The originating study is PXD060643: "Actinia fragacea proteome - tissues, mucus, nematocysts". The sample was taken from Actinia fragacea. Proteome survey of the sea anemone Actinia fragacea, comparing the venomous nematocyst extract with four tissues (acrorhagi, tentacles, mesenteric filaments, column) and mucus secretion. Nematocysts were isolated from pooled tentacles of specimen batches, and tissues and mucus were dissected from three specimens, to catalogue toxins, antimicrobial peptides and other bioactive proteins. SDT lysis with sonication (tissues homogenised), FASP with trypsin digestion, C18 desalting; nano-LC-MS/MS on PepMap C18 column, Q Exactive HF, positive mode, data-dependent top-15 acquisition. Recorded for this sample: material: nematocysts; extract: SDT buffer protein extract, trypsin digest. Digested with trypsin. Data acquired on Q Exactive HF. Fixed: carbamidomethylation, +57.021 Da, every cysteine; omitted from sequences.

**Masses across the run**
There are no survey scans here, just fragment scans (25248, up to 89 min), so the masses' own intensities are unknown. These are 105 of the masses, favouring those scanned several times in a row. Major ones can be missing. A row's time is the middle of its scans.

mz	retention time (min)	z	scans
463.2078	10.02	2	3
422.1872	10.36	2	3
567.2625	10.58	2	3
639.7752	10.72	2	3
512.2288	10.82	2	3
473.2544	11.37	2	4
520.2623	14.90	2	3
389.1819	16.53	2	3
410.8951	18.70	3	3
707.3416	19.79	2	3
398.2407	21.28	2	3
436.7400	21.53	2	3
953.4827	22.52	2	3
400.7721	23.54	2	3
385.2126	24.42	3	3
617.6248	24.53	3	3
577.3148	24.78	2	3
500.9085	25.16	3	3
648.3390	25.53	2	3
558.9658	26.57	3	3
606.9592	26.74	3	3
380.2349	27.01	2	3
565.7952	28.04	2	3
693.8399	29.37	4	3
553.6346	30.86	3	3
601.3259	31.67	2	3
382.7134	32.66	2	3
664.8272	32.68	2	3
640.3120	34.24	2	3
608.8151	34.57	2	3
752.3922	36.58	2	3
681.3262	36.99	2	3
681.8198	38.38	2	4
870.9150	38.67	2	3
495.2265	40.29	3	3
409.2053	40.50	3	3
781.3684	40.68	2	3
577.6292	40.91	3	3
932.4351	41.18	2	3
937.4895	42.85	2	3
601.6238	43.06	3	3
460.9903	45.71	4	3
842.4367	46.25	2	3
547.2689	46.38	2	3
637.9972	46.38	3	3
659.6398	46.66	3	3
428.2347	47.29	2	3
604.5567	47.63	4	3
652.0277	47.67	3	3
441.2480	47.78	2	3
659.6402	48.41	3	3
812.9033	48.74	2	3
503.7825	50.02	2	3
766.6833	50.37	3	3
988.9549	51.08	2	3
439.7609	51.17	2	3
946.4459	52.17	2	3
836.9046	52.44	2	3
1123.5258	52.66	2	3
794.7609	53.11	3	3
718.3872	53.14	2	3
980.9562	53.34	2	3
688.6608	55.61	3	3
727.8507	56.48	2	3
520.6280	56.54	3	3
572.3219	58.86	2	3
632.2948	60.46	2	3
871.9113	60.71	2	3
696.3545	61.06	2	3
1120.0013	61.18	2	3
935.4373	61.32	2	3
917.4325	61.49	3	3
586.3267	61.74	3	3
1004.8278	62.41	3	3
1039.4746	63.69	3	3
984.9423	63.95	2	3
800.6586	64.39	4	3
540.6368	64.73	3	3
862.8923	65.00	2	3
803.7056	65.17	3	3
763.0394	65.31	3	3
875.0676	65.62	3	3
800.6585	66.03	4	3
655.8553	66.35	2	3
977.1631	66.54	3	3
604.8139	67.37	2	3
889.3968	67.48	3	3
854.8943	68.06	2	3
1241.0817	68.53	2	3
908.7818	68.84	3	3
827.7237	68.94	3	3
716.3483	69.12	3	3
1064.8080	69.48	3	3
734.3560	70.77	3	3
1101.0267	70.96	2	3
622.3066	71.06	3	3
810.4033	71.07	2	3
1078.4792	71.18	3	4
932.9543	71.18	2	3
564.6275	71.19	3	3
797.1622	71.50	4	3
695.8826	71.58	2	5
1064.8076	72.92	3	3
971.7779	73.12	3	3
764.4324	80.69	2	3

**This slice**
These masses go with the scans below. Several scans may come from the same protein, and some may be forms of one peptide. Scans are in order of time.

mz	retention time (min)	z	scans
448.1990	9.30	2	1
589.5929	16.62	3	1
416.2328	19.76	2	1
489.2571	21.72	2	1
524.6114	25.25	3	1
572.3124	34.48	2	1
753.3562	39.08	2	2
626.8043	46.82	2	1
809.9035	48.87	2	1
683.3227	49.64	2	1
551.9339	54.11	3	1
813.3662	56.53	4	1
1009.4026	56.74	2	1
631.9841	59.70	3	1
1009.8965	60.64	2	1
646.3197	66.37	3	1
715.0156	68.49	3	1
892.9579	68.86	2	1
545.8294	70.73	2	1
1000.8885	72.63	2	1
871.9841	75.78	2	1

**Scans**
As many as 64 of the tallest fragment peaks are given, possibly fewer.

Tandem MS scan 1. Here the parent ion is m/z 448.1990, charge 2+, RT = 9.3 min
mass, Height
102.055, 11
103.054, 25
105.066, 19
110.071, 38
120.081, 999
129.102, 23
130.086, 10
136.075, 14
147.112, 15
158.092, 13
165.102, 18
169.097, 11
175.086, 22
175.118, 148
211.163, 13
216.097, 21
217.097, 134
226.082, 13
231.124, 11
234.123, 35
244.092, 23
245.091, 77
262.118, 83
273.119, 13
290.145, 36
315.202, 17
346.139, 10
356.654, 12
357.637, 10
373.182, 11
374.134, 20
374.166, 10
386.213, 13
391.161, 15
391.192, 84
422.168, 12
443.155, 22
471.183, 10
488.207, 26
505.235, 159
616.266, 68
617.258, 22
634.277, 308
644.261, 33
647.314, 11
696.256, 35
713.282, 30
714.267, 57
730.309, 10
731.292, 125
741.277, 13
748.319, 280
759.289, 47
Annotation:
175.12,y1 +R
290.15,y2 +D
391.19,y3 +T
505.24,y4 +N
634.28,y5 +E
748.32,y6 +N
262.12,b2 +FN
391.16,b3 +E
158.09,y1-NH3
273.12,y2-NH3
373.18,y3-H2O
374.17,y3-NH3
488.21,y4-NH3
616.27,y5-H2O
730.31,y6-H2O
731.29,y6-NH3
245.09,b2-NH3
374.13,b3-NH3
234.12,a2
216.10,int(NT)
226.08,int(NE-H2O)
244.09,int(NE)
102.06,Imm-E
120.08,Imm-F
Assignment: FNENTDR
Estimated confidence: 0.99
Could also be: none close
Protein: Chondroitin proteoglycan 2-like isoform X1 (LOC116296439, A0A6P8I5Q4, Actinia tenebrosa)

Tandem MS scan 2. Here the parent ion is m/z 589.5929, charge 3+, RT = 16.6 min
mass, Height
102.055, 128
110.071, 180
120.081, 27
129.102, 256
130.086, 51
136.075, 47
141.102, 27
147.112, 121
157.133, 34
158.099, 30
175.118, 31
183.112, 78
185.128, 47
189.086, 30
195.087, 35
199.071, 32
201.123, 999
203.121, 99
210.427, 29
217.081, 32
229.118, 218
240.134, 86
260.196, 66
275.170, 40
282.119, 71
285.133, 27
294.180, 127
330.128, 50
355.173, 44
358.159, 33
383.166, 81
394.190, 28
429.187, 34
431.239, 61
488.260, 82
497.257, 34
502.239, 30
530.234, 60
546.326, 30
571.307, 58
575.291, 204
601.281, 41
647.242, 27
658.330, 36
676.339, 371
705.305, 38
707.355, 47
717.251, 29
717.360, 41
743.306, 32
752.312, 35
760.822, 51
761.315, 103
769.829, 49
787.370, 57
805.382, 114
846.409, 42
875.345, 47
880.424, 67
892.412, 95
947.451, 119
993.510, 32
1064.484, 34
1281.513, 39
Annotation: no assignments
Assignment: no reliable match

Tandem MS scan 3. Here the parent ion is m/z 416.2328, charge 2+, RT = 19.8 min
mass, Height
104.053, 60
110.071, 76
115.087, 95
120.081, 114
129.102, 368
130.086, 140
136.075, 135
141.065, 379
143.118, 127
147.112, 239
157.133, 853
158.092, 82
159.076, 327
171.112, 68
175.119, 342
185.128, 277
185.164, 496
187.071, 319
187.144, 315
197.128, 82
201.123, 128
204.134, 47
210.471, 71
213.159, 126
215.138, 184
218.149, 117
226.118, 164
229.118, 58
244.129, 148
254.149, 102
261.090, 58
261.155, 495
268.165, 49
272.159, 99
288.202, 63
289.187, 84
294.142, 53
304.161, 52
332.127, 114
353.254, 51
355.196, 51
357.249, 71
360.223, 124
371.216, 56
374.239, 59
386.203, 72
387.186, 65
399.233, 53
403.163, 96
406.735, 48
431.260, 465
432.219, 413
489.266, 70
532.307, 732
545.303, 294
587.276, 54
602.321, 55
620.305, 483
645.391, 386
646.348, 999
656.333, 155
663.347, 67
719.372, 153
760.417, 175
Annotation:
147.11,y1 +K
261.16,y2 +N
374.24,y3 +I
431.26,y4 +G
532.31,y5 +T
645.39,y6 +L
760.42,y7 +D
187.07,b2 +AD
129.10,y1-H2O
130.09,y1-NH3
244.13,y2-NH3
159.08,a2
272.16,a3
386.20,int(TGIN)
387.19,int(DLTG)
Assignment: ADLTGINK
Estimated confidence: 0.99
Could also be: none close
Protein: Leukocyte elastase inhibitor-like (LOC116293968, A0A6P8HXD8, Actinia tenebrosa)

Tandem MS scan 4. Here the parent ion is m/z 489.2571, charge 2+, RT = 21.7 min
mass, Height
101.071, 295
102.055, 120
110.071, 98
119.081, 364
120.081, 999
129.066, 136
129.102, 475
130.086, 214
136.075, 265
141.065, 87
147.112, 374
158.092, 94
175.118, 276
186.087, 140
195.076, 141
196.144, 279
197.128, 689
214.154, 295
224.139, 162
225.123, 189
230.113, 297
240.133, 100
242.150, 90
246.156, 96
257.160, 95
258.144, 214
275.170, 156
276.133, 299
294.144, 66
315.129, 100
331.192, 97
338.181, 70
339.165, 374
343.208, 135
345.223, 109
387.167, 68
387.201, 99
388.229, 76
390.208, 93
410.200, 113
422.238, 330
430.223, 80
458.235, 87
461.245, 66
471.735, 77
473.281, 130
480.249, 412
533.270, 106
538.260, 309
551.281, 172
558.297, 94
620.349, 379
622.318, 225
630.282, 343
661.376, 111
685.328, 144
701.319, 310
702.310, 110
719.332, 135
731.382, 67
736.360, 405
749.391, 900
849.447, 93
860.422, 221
Annotation:
147.11,y1 +K
275.17,y2 +Q
422.24,y3 +F
551.28,y4 +E
622.32,y5 +A
736.36,y6 +N
849.45,y7 +L
242.15,b2 +QL
129.10,y1-H2O
130.09,y1-NH3
257.16,y2-H2O
258.14,y2-NH3
533.27,y4-H2O
719.33,y6-NH3
224.14,b2-H2O
225.12,b2-NH3
338.18,b3-H2O
339.17,b3-NH3
410.20,b4-NH3
538.26,b5-H2O
685.33,b6-H2O
101.07,a1
214.15,a2
480.25,p-H2O++
158.09,int(NA-CO)
186.09,int(NA)
276.13,int(FQ)
315.13,int(NAE)
102.06,Imm-E
120.08,Imm-F
Assignment: QLNAEFQK
Estimated confidence: 0.99
Could also be: none close
Protein: Leukocyte elastase inhibitor-like (LOC116293968, A0A6P8HXD8, Actinia tenebrosa)

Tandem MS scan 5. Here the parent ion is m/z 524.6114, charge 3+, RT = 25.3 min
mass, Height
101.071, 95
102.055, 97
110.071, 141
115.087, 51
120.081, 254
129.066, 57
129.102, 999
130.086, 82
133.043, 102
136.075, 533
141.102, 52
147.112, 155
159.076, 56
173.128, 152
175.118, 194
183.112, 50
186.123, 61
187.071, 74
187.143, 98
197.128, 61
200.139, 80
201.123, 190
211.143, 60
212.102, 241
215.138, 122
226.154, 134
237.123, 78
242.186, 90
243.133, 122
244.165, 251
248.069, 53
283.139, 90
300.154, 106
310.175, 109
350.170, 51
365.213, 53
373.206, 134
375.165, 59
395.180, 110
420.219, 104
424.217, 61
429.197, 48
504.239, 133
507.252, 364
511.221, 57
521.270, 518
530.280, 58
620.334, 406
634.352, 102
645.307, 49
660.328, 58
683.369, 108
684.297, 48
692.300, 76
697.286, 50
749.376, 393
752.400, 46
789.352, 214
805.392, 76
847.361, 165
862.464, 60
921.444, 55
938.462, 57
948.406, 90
Annotation:
147.11,y1 +K
310.18,y2 +Y
424.22,y3 +N
521.27,y4 +P
634.35,y5 +L
749.38,y6 +D
242.19,b2 +LK
752.40,b8
938.46,b10 +AD
129.10,y1-H2O
130.09,y1-NH3
504.24,y4-NH3
921.44,b10-NH3
283.14,int(PNA)
300.15,int(ADL)
375.17,int(PNY)
511.22,int(PNAGNG)
136.08,Imm-Y
Assignment: LKPNAGNGADLPNYK
Estimated confidence: 0.99
Could also be: none close
Protein: Nuclear migration protein nudC (LOC116291333, A0A6P8HF53, Actinia tenebrosa)

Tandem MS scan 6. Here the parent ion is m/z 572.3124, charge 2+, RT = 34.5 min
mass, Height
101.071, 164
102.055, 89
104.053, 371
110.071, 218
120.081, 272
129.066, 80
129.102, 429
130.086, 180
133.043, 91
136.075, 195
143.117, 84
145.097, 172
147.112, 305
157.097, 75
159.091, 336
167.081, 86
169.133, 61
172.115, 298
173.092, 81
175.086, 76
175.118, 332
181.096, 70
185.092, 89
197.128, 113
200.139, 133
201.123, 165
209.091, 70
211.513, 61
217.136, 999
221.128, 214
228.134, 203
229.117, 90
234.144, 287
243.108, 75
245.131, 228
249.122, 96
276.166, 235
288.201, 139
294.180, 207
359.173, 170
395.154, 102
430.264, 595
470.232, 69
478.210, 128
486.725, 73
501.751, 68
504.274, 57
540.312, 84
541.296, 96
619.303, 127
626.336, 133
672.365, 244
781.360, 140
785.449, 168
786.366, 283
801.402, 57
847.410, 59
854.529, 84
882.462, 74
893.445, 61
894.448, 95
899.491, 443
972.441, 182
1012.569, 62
Annotation:
147.11,y1 +K
234.14,y2 +S
430.26,y4 +PV
672.37,y6 +NQ
785.45,y7 +L
899.49,y8 +N
1012.57,y9 +L
245.13,b2 +ML
359.17,b3 +N
129.10,y1-H2O
130.09,y1-NH3
540.31,y5-H2O
541.30,y5-NH3
882.46,y8-NH3
893.45,b8-NH3
217.14,a2
470.23,int(NLNQ)
101.07,Imm-Q
104.05,Imm-M
Assignment: MLNLNQPVSK
Estimated confidence: 0.99
Could also be: none close
Protein: Sec1 family domain-containing protein 1-like (LOC116294884, A0A6P8HT79, Actinia tenebrosa)

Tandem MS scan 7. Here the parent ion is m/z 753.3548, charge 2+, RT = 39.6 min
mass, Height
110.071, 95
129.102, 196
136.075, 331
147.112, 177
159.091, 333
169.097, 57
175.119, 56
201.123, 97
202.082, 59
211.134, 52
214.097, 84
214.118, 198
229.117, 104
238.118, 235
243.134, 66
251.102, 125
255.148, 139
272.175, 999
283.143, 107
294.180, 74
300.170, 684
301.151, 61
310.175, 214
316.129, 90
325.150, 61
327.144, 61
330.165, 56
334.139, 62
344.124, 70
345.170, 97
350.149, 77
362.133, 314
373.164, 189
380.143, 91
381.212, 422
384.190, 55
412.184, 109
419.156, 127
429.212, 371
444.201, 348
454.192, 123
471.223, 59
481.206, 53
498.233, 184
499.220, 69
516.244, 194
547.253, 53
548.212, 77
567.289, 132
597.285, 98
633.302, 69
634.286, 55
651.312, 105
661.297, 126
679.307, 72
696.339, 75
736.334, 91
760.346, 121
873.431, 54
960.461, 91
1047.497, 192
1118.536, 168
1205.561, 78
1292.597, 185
Annotation:
147.11,y1 +K
294.18,y2 +F
597.29,y5 +STD
760.35,y6 +Y
873.43,y7 +L
960.46,y8 +S
1047.50,y9 +S
1118.54,y10 +A
1205.56,y11 +S
1292.60,y12 +S
214.12,b2 +VN
301.15,b3 +S
129.10,y1-H2O
283.14,b3-H2O
136.08,Imm-Y
Assignment: VNSSASSLYSTDFK
Estimated confidence: 0.90
Could also be: none close
Protein: DENN domain-containing protein 3-like isoform X1 (LOC116290785, A0A6P8HFH6, Actinia tenebrosa)

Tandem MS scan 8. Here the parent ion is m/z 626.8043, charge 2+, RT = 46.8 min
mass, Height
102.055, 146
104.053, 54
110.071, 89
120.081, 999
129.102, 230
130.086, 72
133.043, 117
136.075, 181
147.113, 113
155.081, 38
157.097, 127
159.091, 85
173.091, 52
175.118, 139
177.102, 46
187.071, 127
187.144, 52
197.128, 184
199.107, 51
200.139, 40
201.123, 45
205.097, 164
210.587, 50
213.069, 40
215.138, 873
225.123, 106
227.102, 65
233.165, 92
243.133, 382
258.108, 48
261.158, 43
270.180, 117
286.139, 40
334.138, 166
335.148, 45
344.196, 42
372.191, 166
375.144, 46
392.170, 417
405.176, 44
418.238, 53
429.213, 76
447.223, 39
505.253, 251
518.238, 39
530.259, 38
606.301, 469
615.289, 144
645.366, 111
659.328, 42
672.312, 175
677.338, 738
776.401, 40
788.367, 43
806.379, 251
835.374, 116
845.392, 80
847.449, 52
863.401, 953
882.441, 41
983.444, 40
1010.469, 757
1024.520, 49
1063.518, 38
Annotation:
175.12,y1 +R
335.15,y2 +C
392.17,y3 +G
505.25,y4 +I
606.30,y5 +T
677.34,y6 +A
806.38,y7 +E
863.40,y8 +G
1010.47,y9 +F
243.13,b2 +EL
447.22,b4 +FG
375.14,y3-NH3
659.33,y6-H2O
788.37,y7-H2O
845.39,y8-H2O
225.12,b2-H2O
372.19,b3-H2O
429.21,b4-H2O
102.06,a1
215.14,a2
155.08,int(AT-H2O)
173.09,int(AT)
177.10,int(FG-CO)
187.07,int(GE)
205.10,int(FG)
233.17,int(LF-CO)
258.11,int(GEA)
261.16,int(LF)
334.14,int(FGE)
405.18,int(FGEA)
120.08,Imm-F
133.04,Imm-C(cam)
Assignment: ELFGEATIGCR
Estimated confidence: 0.99
Could also be: none close
Protein: Glycerol-3-phosphate dehydrogenase [NAD(+)] (LOC116306002, A0A6P8IWV4, Actinia tenebrosa)

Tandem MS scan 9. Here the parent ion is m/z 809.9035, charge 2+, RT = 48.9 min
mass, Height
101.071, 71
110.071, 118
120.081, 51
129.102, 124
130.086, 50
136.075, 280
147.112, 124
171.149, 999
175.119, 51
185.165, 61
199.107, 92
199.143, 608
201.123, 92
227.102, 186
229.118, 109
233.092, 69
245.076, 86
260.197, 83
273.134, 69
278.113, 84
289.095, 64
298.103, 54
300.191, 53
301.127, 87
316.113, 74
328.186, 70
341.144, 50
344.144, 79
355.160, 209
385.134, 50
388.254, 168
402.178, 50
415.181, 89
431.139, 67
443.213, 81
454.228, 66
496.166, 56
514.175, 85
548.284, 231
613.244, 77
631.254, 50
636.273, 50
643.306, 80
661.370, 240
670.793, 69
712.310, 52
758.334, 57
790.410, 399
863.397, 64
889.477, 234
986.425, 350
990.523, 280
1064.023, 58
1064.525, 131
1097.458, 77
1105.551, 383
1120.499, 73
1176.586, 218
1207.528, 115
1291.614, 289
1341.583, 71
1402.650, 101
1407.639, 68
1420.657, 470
Annotation:
147.11,y1 +K
260.20,y2 +L
388.25,y4 +GA
548.28,y5 +C
661.37,y6 +L
790.41,y7 +E
889.48,y8 +V
990.52,y9 +T
1105.55,y10 +D
1176.59,y11 +A
1291.61,y12 +D
1420.66,y13 +E
199.14,b2 +VV
328.19,b3 +E
443.21,b4 +D
129.10,y1-H2O
130.09,y1-NH3
1402.65,y13-H2O
712.31,b7-H2O
1341.58,b13-H2O
171.15,a2
300.19,a3
201.12,int(TV)
229.12,int(VE)
245.08,int(ED)
289.10,int(CGA)
298.10,int(EDA-H2O)
316.11,int(EDA)
344.14,int(VED)
402.18,int(LCGA)
415.18,int(VEDA)
431.14,int(EDAD)
Assignment: VVEDADTVELCGALK
Estimated confidence: 0.99
Could also be: none close
Protein: Glycerol-3-phosphate dehydrogenase [NAD(+)] (LOC116306002, A0A6P8IWV4, Actinia tenebrosa)
Probably mixed in: LVSLSEQNLVDCSR (2+), giving y1 175.12, y5 636.27, y7 863.40, y9 1120.50, y10 1207.53, y12 1407.64

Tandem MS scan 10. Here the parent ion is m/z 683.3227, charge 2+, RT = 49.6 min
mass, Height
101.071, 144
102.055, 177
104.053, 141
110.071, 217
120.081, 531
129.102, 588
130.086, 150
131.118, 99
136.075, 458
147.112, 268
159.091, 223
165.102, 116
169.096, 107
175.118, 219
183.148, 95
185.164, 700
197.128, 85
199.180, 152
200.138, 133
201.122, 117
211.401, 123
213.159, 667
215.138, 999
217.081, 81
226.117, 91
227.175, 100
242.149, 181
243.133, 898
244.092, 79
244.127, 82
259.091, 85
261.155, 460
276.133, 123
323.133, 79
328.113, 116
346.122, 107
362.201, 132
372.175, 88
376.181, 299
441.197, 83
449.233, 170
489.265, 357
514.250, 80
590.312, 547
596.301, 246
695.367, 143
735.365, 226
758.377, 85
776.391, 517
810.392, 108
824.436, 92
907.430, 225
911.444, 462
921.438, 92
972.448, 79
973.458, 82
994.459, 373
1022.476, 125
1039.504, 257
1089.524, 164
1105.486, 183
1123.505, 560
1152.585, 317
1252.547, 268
Annotation:
147.11,y1 +K
261.16,y2 +N
376.18,y3 +D
489.27,y4 +L
590.31,y5 +T
776.39,y6 +W
907.43,y7 +M
994.46,y8 +S
1123.51,y9 +E
1252.55,y10 +E
243.13,b2 +IE
372.18,b3 +E
1105.49,b9
129.10,y1-H2O
130.09,y1-NH3
244.13,y2-NH3
758.38,y6-H2O
441.20,b4-H2O
972.45,b8-H2O
215.14,a2
217.08,int(ES)
259.09,int(EE)
328.11,int(EES-H2O)
346.12,int(EES)
102.06,Imm-E
104.05,Imm-M
159.09,Imm-W
973.46,b8-H2O isotope
Assignment: IEESMWTLDNK
Estimated confidence: 0.99
Could also be: none close
Protein: Nuclear migration protein nudC (LOC116291333, A0A6P8HF53, Actinia tenebrosa)

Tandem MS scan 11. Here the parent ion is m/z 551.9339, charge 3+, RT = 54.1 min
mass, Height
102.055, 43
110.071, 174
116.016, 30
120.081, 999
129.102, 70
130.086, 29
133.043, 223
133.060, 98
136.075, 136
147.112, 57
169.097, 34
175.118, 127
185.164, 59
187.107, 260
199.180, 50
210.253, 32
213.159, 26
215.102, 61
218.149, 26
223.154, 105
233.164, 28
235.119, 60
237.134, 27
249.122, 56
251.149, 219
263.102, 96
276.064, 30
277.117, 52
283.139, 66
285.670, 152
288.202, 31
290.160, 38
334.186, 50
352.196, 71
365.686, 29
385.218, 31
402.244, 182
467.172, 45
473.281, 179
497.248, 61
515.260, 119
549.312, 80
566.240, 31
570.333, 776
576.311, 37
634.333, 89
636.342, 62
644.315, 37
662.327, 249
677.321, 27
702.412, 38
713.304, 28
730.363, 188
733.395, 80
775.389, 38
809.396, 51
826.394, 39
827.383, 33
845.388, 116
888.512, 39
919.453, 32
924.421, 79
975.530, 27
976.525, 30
Annotation:
175.12,y1 +R
288.20,y2 +L
402.24,y3 +N
473.28,y4 +A
570.33,y5 +P
285.67,y5++
730.36,y6 +C
365.69,y6++
845.39,y7 +D
251.15,b2 +HL
352.20,b3 +T
515.26,b4 +Y
662.33,b5 +F
809.40,b6 +F
924.42,b7 +D
385.22,y3-NH3
827.38,y7-H2O
334.19,b3-H2O
497.25,b4-H2O
644.32,b5-H2O
223.15,a2
634.33,a5
169.10,int(PA)
263.10,int(FD)
276.06,int(DC)
283.14,int(PAN)
110.07,Imm-H
120.08,Imm-F
133.04,Imm-C(cam)
136.08,Imm-Y
Assignment: HLTYFFDCPANLR
Estimated confidence: 0.99
Could also be: none close
Protein: Chondroitin proteoglycan 2-like isoform X1 (LOC116296439, A0A6P8I5Q4, Actinia tenebrosa)

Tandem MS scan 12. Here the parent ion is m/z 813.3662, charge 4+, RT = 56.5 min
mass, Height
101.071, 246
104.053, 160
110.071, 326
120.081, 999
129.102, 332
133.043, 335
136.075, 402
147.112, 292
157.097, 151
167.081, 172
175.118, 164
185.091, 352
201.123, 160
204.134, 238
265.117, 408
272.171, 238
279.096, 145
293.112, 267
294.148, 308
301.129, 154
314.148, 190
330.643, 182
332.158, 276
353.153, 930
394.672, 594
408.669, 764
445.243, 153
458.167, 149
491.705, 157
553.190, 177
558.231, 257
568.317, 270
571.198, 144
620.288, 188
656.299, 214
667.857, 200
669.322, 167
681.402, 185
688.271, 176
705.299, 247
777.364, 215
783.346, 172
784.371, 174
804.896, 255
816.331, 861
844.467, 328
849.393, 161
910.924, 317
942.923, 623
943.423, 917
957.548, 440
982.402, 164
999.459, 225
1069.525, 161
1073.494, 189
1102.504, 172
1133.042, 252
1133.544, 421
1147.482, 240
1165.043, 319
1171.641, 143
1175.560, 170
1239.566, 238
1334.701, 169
Annotation: no assignments
Assignment: unidentified

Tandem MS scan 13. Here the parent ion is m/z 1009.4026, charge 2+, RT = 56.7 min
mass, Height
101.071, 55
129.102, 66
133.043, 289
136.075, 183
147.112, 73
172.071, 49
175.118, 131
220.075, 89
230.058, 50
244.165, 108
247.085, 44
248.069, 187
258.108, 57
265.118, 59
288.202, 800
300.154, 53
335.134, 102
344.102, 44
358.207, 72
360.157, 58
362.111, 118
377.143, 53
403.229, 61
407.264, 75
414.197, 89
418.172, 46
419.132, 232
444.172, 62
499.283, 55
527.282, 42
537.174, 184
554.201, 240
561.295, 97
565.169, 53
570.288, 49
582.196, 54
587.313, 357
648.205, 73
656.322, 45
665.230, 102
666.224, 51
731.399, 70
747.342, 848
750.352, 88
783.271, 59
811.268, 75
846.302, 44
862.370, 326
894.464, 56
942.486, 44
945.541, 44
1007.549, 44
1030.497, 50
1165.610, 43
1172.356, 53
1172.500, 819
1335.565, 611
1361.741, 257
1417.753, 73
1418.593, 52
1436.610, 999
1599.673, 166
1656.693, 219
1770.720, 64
Annotation:
175.12,y1 +R
288.20,y2 +L
403.23,y3 +D
587.31,y5 +PS
747.34,y6 +C
862.37,y7 +D
1172.50,y9 +YF
1335.57,y10 +Y
1436.61,y11 +T
1599.67,y12 +Y
1656.69,y13 +G
248.07,b2 +CS
362.11,b3 +N
419.13,b4 +G
582.20,b5 +Y
846.30,b7 +TY
570.29,y5-NH3
1418.59,y11-H2O
230.06,b2-H2O
344.10,b3-H2O
565.17,b5-NH3
665.23,b6-H2O
133.04,a1
220.08,a2
554.20,a5
172.07,int(NG)
265.12,int(YT)
335.13,int(NGY)
136.08,Imm-Y
Assignment: CSNGYTYYFDCPSDLR
Estimated confidence: 0.99
Could also be: none close
Protein: Chondroitin proteoglycan 2-like isoform X1 (LOC116296439, A0A6P8I5Q4, Actinia tenebrosa)

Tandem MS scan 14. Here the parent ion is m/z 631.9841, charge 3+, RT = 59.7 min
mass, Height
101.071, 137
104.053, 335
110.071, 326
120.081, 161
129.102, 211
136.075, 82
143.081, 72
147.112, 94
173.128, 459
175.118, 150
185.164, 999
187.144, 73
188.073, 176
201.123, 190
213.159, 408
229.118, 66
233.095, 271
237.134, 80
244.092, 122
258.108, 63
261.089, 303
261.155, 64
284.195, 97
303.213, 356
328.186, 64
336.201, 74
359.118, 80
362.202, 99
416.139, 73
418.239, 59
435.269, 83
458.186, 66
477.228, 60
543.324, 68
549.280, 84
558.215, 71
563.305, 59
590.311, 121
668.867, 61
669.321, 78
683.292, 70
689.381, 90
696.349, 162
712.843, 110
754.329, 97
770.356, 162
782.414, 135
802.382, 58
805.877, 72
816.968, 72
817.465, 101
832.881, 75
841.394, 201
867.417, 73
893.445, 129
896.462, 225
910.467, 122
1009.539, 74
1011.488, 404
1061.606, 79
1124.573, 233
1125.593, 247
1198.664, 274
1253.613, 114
Annotation:
175.12,y1 +R
303.21,y2 +K
418.24,y3 +D
549.28,y4 +M
696.35,y5 +F
896.46,y7 +SL
1011.49,y8 +D
1124.57,y9 +I
1253.61,y10 +E
712.84,y12++ +GN
805.88,y14++ +AD
841.39,y15++ +A
213.16,b2 +LV
284.20,b3 +A
832.88,y15-NH3++
185.16,a2
143.08,int(AA)
173.13,int(SL-CO)
201.12,int(SL)
229.12,int(ID)
244.09,int(NE)
258.11,int(AAD)
416.14,int(DGNE)
104.05,Imm-M
120.08,Imm-F
Assignment: LVAADGNEIDSLFMDKR
Estimated confidence: 0.99
Could also be: none close
Protein: Phosphatidylserine lipase ABHD16A-like (LOC116292902, A0A6P8HU10, Actinia tenebrosa)

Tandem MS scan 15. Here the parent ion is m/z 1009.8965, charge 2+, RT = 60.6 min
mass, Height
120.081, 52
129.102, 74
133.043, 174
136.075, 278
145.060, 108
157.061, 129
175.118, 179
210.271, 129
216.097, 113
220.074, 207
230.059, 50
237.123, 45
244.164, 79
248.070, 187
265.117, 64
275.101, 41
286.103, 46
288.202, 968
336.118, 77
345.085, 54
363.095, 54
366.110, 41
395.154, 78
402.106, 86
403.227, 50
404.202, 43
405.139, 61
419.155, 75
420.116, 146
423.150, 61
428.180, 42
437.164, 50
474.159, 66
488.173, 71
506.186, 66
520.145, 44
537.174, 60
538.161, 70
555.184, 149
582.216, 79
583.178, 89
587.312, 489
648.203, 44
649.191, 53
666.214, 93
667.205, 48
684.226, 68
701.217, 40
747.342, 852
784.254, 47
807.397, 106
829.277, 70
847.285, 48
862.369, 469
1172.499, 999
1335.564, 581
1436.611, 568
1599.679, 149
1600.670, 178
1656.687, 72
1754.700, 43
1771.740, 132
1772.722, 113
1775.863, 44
Compared with scan 13, the neutral mass is about 0.99 Da heavier. Shared peaks include scan 13's y5, y6, y7, y9, y10, y11, y12 and y13. Shifted by that mass: that scan's b3 to 363.10, b4 to 420.12, b5 to 583.18, b7 to 847.29.
Annotation:
175.12,y1 +R
288.20,y2 +L
403.23,y3 +D
587.31,y5 +PS
747.34,y6 +C
862.37,y7 +D
1172.50,y9 +YF
1335.56,y10 +Y
1436.61,y11 +T
1599.68,y12 +Y
1656.69,y13 +G
248.07,b2 +CS
363.10,b3 +N[+0.9840]
420.12,b4 +G
583.18,b5 +Y
684.23,b6 +T
847.29,b7 +Y
1754.70,y14-NH3
230.06,b2-H2O
345.09,b3-H2O
402.11,b4-H2O
666.21,b6-H2O
667.21,b6-NH3
829.28,b7-H2O
133.04,a1
220.07,a2
555.18,a5
237.12,int(YT-CO)
265.12,int(YT)
336.12,int(N[+0.9840]GY)
423.15,int(SN[+0.9840]GY)
428.18,int(YTY)
437.16,int(N[+0.9840]GYT)
120.08,Imm-F
136.08,Imm-Y
1600.67,y12 isotope
Assignment: CSN[+0.9840]GYTYYFDCPSDLR
Estimated confidence: 0.99
Could also be: none close
Protein: Chondroitin proteoglycan 2-like isoform X1 (LOC116296439, A0A6P8I5Q4, Actinia tenebrosa)

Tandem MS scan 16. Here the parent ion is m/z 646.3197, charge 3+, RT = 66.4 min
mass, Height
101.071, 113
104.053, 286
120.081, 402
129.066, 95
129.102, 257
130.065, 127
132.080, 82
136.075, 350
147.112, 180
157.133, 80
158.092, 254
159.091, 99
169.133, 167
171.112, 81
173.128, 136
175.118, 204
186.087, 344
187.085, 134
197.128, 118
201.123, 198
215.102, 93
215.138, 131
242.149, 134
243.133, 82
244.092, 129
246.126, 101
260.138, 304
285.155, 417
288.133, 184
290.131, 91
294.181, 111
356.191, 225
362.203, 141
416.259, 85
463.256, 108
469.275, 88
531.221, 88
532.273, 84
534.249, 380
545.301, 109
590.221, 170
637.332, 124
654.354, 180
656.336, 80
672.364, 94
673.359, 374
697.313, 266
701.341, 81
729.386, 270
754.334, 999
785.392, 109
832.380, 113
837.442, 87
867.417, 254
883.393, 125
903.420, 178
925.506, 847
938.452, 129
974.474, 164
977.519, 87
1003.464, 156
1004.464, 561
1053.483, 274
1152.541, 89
Annotation:
147.11,y1 +K
362.20,y3 +NT
534.25,y5 +GD
697.31,y6 +Y
754.33,y7 +G
867.42,y8 +L
938.45,y9 +A
1053.48,y10 +D
1152.54,y11 +V
186.09,b2 +NA
285.16,b3 +V
356.19,b4 +A
469.28,b5 +L
654.35,b8 +GAG
785.39,b9 +M
129.10,y1-H2O
637.33,b8-NH3
158.09,a2
101.07,int(GA-CO)
129.07,int(GA)
171.11,int(AV)
215.10,int(VD)
242.15,int(AVA)
104.05,Imm-M
136.08,Imm-Y
Assignment: NAVALGAGMVDALGYGDNTK
Estimated confidence: 0.99
Could also be: none close
Protein: Glycerol-3-phosphate dehydrogenase [NAD(+)] (LOC116306002, A0A6P8IWV4, Actinia tenebrosa)
Probably mixed in: CIDSGGPITIPVGPETLGR (3+), giving y1 175.12, b6 590.22, y6 672.36, y7 729.39, y9 925.51

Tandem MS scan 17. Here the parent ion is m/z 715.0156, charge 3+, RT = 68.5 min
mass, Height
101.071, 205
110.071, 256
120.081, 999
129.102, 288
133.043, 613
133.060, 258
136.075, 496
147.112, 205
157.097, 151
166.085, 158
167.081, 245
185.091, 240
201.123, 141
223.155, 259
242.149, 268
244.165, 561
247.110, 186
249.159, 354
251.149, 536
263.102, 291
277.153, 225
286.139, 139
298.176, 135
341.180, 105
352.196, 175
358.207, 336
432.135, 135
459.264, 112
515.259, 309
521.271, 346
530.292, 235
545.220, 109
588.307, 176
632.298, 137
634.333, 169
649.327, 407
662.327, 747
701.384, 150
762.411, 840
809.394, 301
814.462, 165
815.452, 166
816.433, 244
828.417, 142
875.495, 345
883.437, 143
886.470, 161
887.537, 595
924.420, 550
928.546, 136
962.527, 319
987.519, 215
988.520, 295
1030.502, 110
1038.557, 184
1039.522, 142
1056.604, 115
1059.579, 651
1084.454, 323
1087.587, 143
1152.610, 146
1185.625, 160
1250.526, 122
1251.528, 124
Annotation:
147.11,y1 +K
244.17,y2 +P
358.21,y3 +N
521.27,y4 +Y
649.33,y5 +Q
762.41,y6 +L
875.50,y7 +I
962.53,y8 +S
1059.58,y9 +P
530.29,y9++
251.15,b2 +HL
352.20,b3 +T
515.26,b4 +Y
662.33,b5 +F
809.39,b6 +F
924.42,b7 +D
1084.45,b8 +C
129.10,y1-H2O
341.18,y3-NH3
632.30,y5-NH3
1250.53,b10-H2O
223.16,a2
634.33,a5
157.10,int(PS-CO)
167.08,int(PS-H2O)
185.09,int(PS)
201.12,int(SI)
242.15,int(LQ)
263.10,int(FD)
298.18,int(PSI)
101.07,Imm-Q
110.07,Imm-H
120.08,Imm-F
133.04,Imm-C(cam)
136.08,Imm-Y
1251.53,b10-H2O isotope
Assignment: HLTYFFDCPSILQYNPK
Estimated confidence: 0.99
Could also be: none close
Protein: Chondroitin proteoglycan 2-like isoform X1 (LOC116296439, A0A6P8I5Q4, Actinia tenebrosa)

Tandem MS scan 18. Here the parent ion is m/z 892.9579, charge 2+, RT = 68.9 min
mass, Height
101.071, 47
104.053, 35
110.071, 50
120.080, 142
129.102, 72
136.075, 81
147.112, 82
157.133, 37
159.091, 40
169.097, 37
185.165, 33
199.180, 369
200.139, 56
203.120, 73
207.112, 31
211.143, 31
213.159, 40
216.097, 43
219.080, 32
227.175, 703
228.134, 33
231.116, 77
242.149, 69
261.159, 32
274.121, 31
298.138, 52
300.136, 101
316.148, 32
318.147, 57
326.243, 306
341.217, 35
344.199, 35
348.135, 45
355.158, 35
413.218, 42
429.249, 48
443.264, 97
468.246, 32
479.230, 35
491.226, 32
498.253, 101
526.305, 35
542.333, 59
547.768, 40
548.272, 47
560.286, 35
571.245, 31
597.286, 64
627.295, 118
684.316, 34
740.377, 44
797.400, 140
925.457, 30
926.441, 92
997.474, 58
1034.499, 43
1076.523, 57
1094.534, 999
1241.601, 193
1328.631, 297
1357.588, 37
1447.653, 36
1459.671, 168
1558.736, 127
Annotation:
147.11,y1 +K
498.25,y4 +STY
627.30,y5 +E
740.38,y6 +I
797.40,y7 +G
926.44,y8 +E
997.47,y9 +A
1094.53,y10 +P
547.77,y10++
1241.60,y11 +F
1328.63,y12 +S
1459.67,y13 +M
1558.74,y14 +V
227.18,b2 +II
326.24,b3 +V
129.10,y1-H2O
1076.52,y10-H2O
526.31,b5-H2O
199.18,a2
169.10,int(PA)
185.17,int(IV-CO)
203.12,int(VM-CO)
213.16,int(IV)
219.08,int(MS)
231.12,int(VM)
298.14,int(PAE)
300.14,int(VMS-H2O)
318.15,int(VMS)
344.20,int(IVM)
355.16,int(PAEG)
468.25,int(PAEGI)
597.29,int(PAEGIE)
104.05,Imm-M
120.08,Imm-F
136.08,Imm-Y
548.27,y10++ isotope
Assignment: IIVMSFPAEGIESTYK
Estimated confidence: 0.99
Could also be: none close
Protein: Auxilin (LOC116302836, A0A6P8INY6, Actinia tenebrosa)

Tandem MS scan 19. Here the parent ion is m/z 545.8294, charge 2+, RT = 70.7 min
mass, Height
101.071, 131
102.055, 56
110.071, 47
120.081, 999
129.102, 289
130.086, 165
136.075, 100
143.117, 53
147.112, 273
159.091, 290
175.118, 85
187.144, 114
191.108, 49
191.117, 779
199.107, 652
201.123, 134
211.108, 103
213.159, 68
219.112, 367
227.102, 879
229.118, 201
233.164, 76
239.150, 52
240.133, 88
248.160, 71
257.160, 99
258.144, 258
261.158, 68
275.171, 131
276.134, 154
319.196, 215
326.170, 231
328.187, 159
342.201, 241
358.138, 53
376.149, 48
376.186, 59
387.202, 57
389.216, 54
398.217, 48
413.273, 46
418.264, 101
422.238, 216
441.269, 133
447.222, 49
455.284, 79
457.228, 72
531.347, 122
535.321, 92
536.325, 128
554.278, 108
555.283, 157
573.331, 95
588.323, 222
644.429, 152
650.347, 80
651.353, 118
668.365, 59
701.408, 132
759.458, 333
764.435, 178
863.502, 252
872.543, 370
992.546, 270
Annotation:
147.11,y1 +K
248.16,y2 +T
319.20,y3 +A
418.26,y4 +V
531.35,y5 +L
644.43,y6 +I
759.46,y7 +D
872.54,y8 +L
219.11,b2 +AF
447.22,b4 +LD
129.10,y1-H2O
130.09,y1-NH3
191.12,a2
342.20,int(LDI)
376.19,int(FLD)
441.27,int(DILV)
455.28,int(LDIL)
120.08,Imm-F
Assignment: AFLDILVATK
Estimated confidence: 0.99
Could also be: none close
Protein: Phosphatidylserine lipase ABHD16A-like (LOC116292902, A0A6P8HU10, Actinia tenebrosa)

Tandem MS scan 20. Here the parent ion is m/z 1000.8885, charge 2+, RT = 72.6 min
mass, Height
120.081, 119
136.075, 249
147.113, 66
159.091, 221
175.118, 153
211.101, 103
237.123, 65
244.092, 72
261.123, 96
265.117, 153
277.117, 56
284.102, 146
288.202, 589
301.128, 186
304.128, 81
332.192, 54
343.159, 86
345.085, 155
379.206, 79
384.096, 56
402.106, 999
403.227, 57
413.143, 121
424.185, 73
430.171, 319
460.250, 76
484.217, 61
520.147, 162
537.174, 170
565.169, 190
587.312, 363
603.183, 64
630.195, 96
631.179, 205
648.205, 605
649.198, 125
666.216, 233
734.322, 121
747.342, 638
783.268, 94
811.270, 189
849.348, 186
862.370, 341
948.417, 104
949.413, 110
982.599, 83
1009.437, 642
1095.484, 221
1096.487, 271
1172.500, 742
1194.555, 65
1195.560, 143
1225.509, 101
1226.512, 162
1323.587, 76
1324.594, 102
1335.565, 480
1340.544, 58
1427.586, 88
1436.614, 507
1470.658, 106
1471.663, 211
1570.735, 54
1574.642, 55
Against scan 13, the neutral mass is about 17.03 Da lighter. Recurring here: scan 13's y2, y3, y5, y6, y7, y9, y10 and y11. Shifted by that mass: that scan's b3 to 345.09, b4 to 402.11, b5 to 565.17.
Annotation:
175.12,y1 +R
288.20,y2 +L
403.23,y3 +D
587.31,y5 +PS
747.34,y6 +C
862.37,y7 +D
1009.44,y8 +F
1172.50,y9 +Y
1335.57,y10 +Y
1436.61,y11 +T
345.09,b3 +CSN[-17.0265]
402.11,b4 +G
565.17,b5 +Y
666.22,b6 +T
384.10,b4-H2O
648.21,b6-H2O
811.27,b7-H2O
537.17,a5
237.12,int(YT-CO)
265.12,int(YT)
120.08,Imm-F
136.08,Imm-Y
Assignment: CSN[-17.0265]GYTYYFDCPSDLR
Estimated confidence: 0.70
Could also be: none close
Protein: Chondroitin proteoglycan 2-like isoform X1 (LOC116296439, A0A6P8I5Q4, Actinia tenebrosa), if the peptide is right

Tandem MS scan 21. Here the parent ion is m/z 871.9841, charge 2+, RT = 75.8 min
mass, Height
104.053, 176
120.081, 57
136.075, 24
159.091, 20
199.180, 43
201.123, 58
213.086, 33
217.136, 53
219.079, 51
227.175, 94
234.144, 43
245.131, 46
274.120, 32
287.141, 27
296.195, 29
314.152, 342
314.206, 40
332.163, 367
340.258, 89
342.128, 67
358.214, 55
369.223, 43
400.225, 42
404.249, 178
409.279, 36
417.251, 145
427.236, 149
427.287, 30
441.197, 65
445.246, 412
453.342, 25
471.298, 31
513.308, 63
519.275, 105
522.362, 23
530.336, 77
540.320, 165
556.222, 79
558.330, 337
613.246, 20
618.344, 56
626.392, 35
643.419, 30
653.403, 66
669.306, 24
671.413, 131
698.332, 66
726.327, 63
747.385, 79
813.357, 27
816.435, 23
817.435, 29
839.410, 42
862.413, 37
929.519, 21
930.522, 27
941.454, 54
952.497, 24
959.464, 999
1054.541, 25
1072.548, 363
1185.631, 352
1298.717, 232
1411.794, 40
Annotation:
234.14,y2 +SK
404.25,y4 +GL
519.28,y5 +D
618.34,y6 +V
747.39,y7 +E
862.41,y8 +D
959.46,y9 +P
1072.55,y10 +L
1185.63,y11 +L
1298.72,y12 +I
1411.79,y13 +I
201.12,b2 +IS
332.16,b3 +M
445.25,b4 +I
558.33,b5 +I
671.41,b6 +L
941.45,y9-H2O
1054.54,y10-H2O
314.15,b3-H2O
427.24,b4-H2O
540.32,b5-H2O
653.40,b6-H2O
417.25,a4
530.34,a5
643.42,a6
199.18,int(II-CO)
213.09,int(PD)
217.14,int(MI-CO)
219.08,int(SM)
227.18,int(II)
245.13,int(MI)
340.26,int(IIL)
342.13,int(PDE)
358.21,int(MII)
441.20,int(PDEV)
453.34,int(IILL)
471.30,int(MIIL)
556.22,int(PDEVD)
613.25,int(PDEVDG)
104.05,Imm-M
Assignment: ISMIILLPDEVDGLSK
Estimated confidence: 0.99
Could also be: none close
Protein: Leukocyte elastase inhibitor-like (LOC116293968, A0A6P8HXD8, Actinia tenebrosa)

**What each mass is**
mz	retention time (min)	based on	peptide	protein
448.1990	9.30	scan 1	FNENTDR	Chondroitin proteoglycan 2-like isoform X1 (A0A6P8I5Q4)
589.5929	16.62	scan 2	unknown	-
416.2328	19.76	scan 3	ADLTGINK	Leukocyte elastase inhibitor-like (A0A6P8HXD8)
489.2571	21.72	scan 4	QLNAEFQK	Leukocyte elastase inhibitor-like (A0A6P8HXD8)
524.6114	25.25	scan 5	LKPNAGNGADLPNYK	Nuclear migration protein nudC (A0A6P8HF53)
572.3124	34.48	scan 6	MLNLNQPVSK	Sec1 family domain-containing protein 1-like (A0A6P8HT79)
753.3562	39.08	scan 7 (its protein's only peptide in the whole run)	VNSSASSLYSTDFK	DENN domain-containing protein 3-like isoform X1 (A0A6P8HFH6) (rests on one peptide)
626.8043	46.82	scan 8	ELFGEATIGCR	Glycerol-3-phosphate dehydrogenase [NAD(+)] (A0A6P8IWV4)
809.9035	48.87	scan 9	VVEDADTVELCGALK	Glycerol-3-phosphate dehydrogenase [NAD(+)] (A0A6P8IWV4)
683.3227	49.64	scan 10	IEESMWTLDNK	Nuclear migration protein nudC (A0A6P8HF53)
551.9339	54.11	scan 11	HLTYFFDCPANLR	Chondroitin proteoglycan 2-like isoform X1 (A0A6P8I5Q4)
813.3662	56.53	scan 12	unknown	-
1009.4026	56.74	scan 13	CSNGYTYYFDCPSDLR	Chondroitin proteoglycan 2-like isoform X1 (A0A6P8I5Q4)
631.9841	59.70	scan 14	LVAADGNEIDSLFMDKR	Phosphatidylserine lipase ABHD16A-like (A0A6P8HU10)
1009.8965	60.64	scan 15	CSN[+0.9840]GYTYYFDCPSDLR	Chondroitin proteoglycan 2-like isoform X1 (A0A6P8I5Q4)
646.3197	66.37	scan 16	NAVALGAGMVDALGYGDNTK	Glycerol-3-phosphate dehydrogenase [NAD(+)] (A0A6P8IWV4)
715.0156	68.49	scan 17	HLTYFFDCPSILQYNPK	Chondroitin proteoglycan 2-like isoform X1 (A0A6P8I5Q4)
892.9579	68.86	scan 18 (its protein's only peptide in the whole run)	IIVMSFPAEGIESTYK	Auxilin (A0A6P8INY6) (rests on one peptide)
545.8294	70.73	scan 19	AFLDILVATK	Phosphatidylserine lipase ABHD16A-like (A0A6P8HU10)
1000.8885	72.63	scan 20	CSN[-17.0265]GYTYYFDCPSDLR (uncertain)	Chondroitin proteoglycan 2-like isoform X1 (A0A6P8I5Q4), if the peptide is right
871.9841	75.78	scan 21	ISMIILLPDEVDGLSK	Leukocyte elastase inhibitor-like (A0A6P8HXD8)

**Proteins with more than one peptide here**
- Scans 1, 11, 13, 15 and 17: 4 peptides of Chondroitin proteoglycan 2-like isoform X1 (LOC116296439, A0A6P8I5Q4, Actinia tenebrosa). These scans cover residues 92-108, 312-324 and 443-465 of its 476 residues. Scan 20 may belong here too.
- Scans 3, 4 and 21: 3 peptides of Leukocyte elastase inhibitor-like (LOC116293968, A0A6P8HXD8, Actinia tenebrosa). These scans cover residues 105-112, 267-282 and 340-347 of its 418 residues.
- Scans 5 and 10: 2 peptides of Nuclear migration protein nudC (LOC116291333, A0A6P8HF53, Actinia tenebrosa). These scans cover residues 151-165 and 220-230 of its 322 residues.
- Scans 8, 9 and 16: 3 peptides of Glycerol-3-phosphate dehydrogenase [NAD(+)] (LOC116306002, A0A6P8IWV4, Actinia tenebrosa). These scans cover residues 205-215 and 236-270 of its 391 residues.
- Scans 14 and 19: 2 peptides of Phosphatidylserine lipase ABHD16A-like (LOC116292902, A0A6P8HU10, Actinia tenebrosa). These scans cover residues 107-116 and 228-244 of its 535 residues.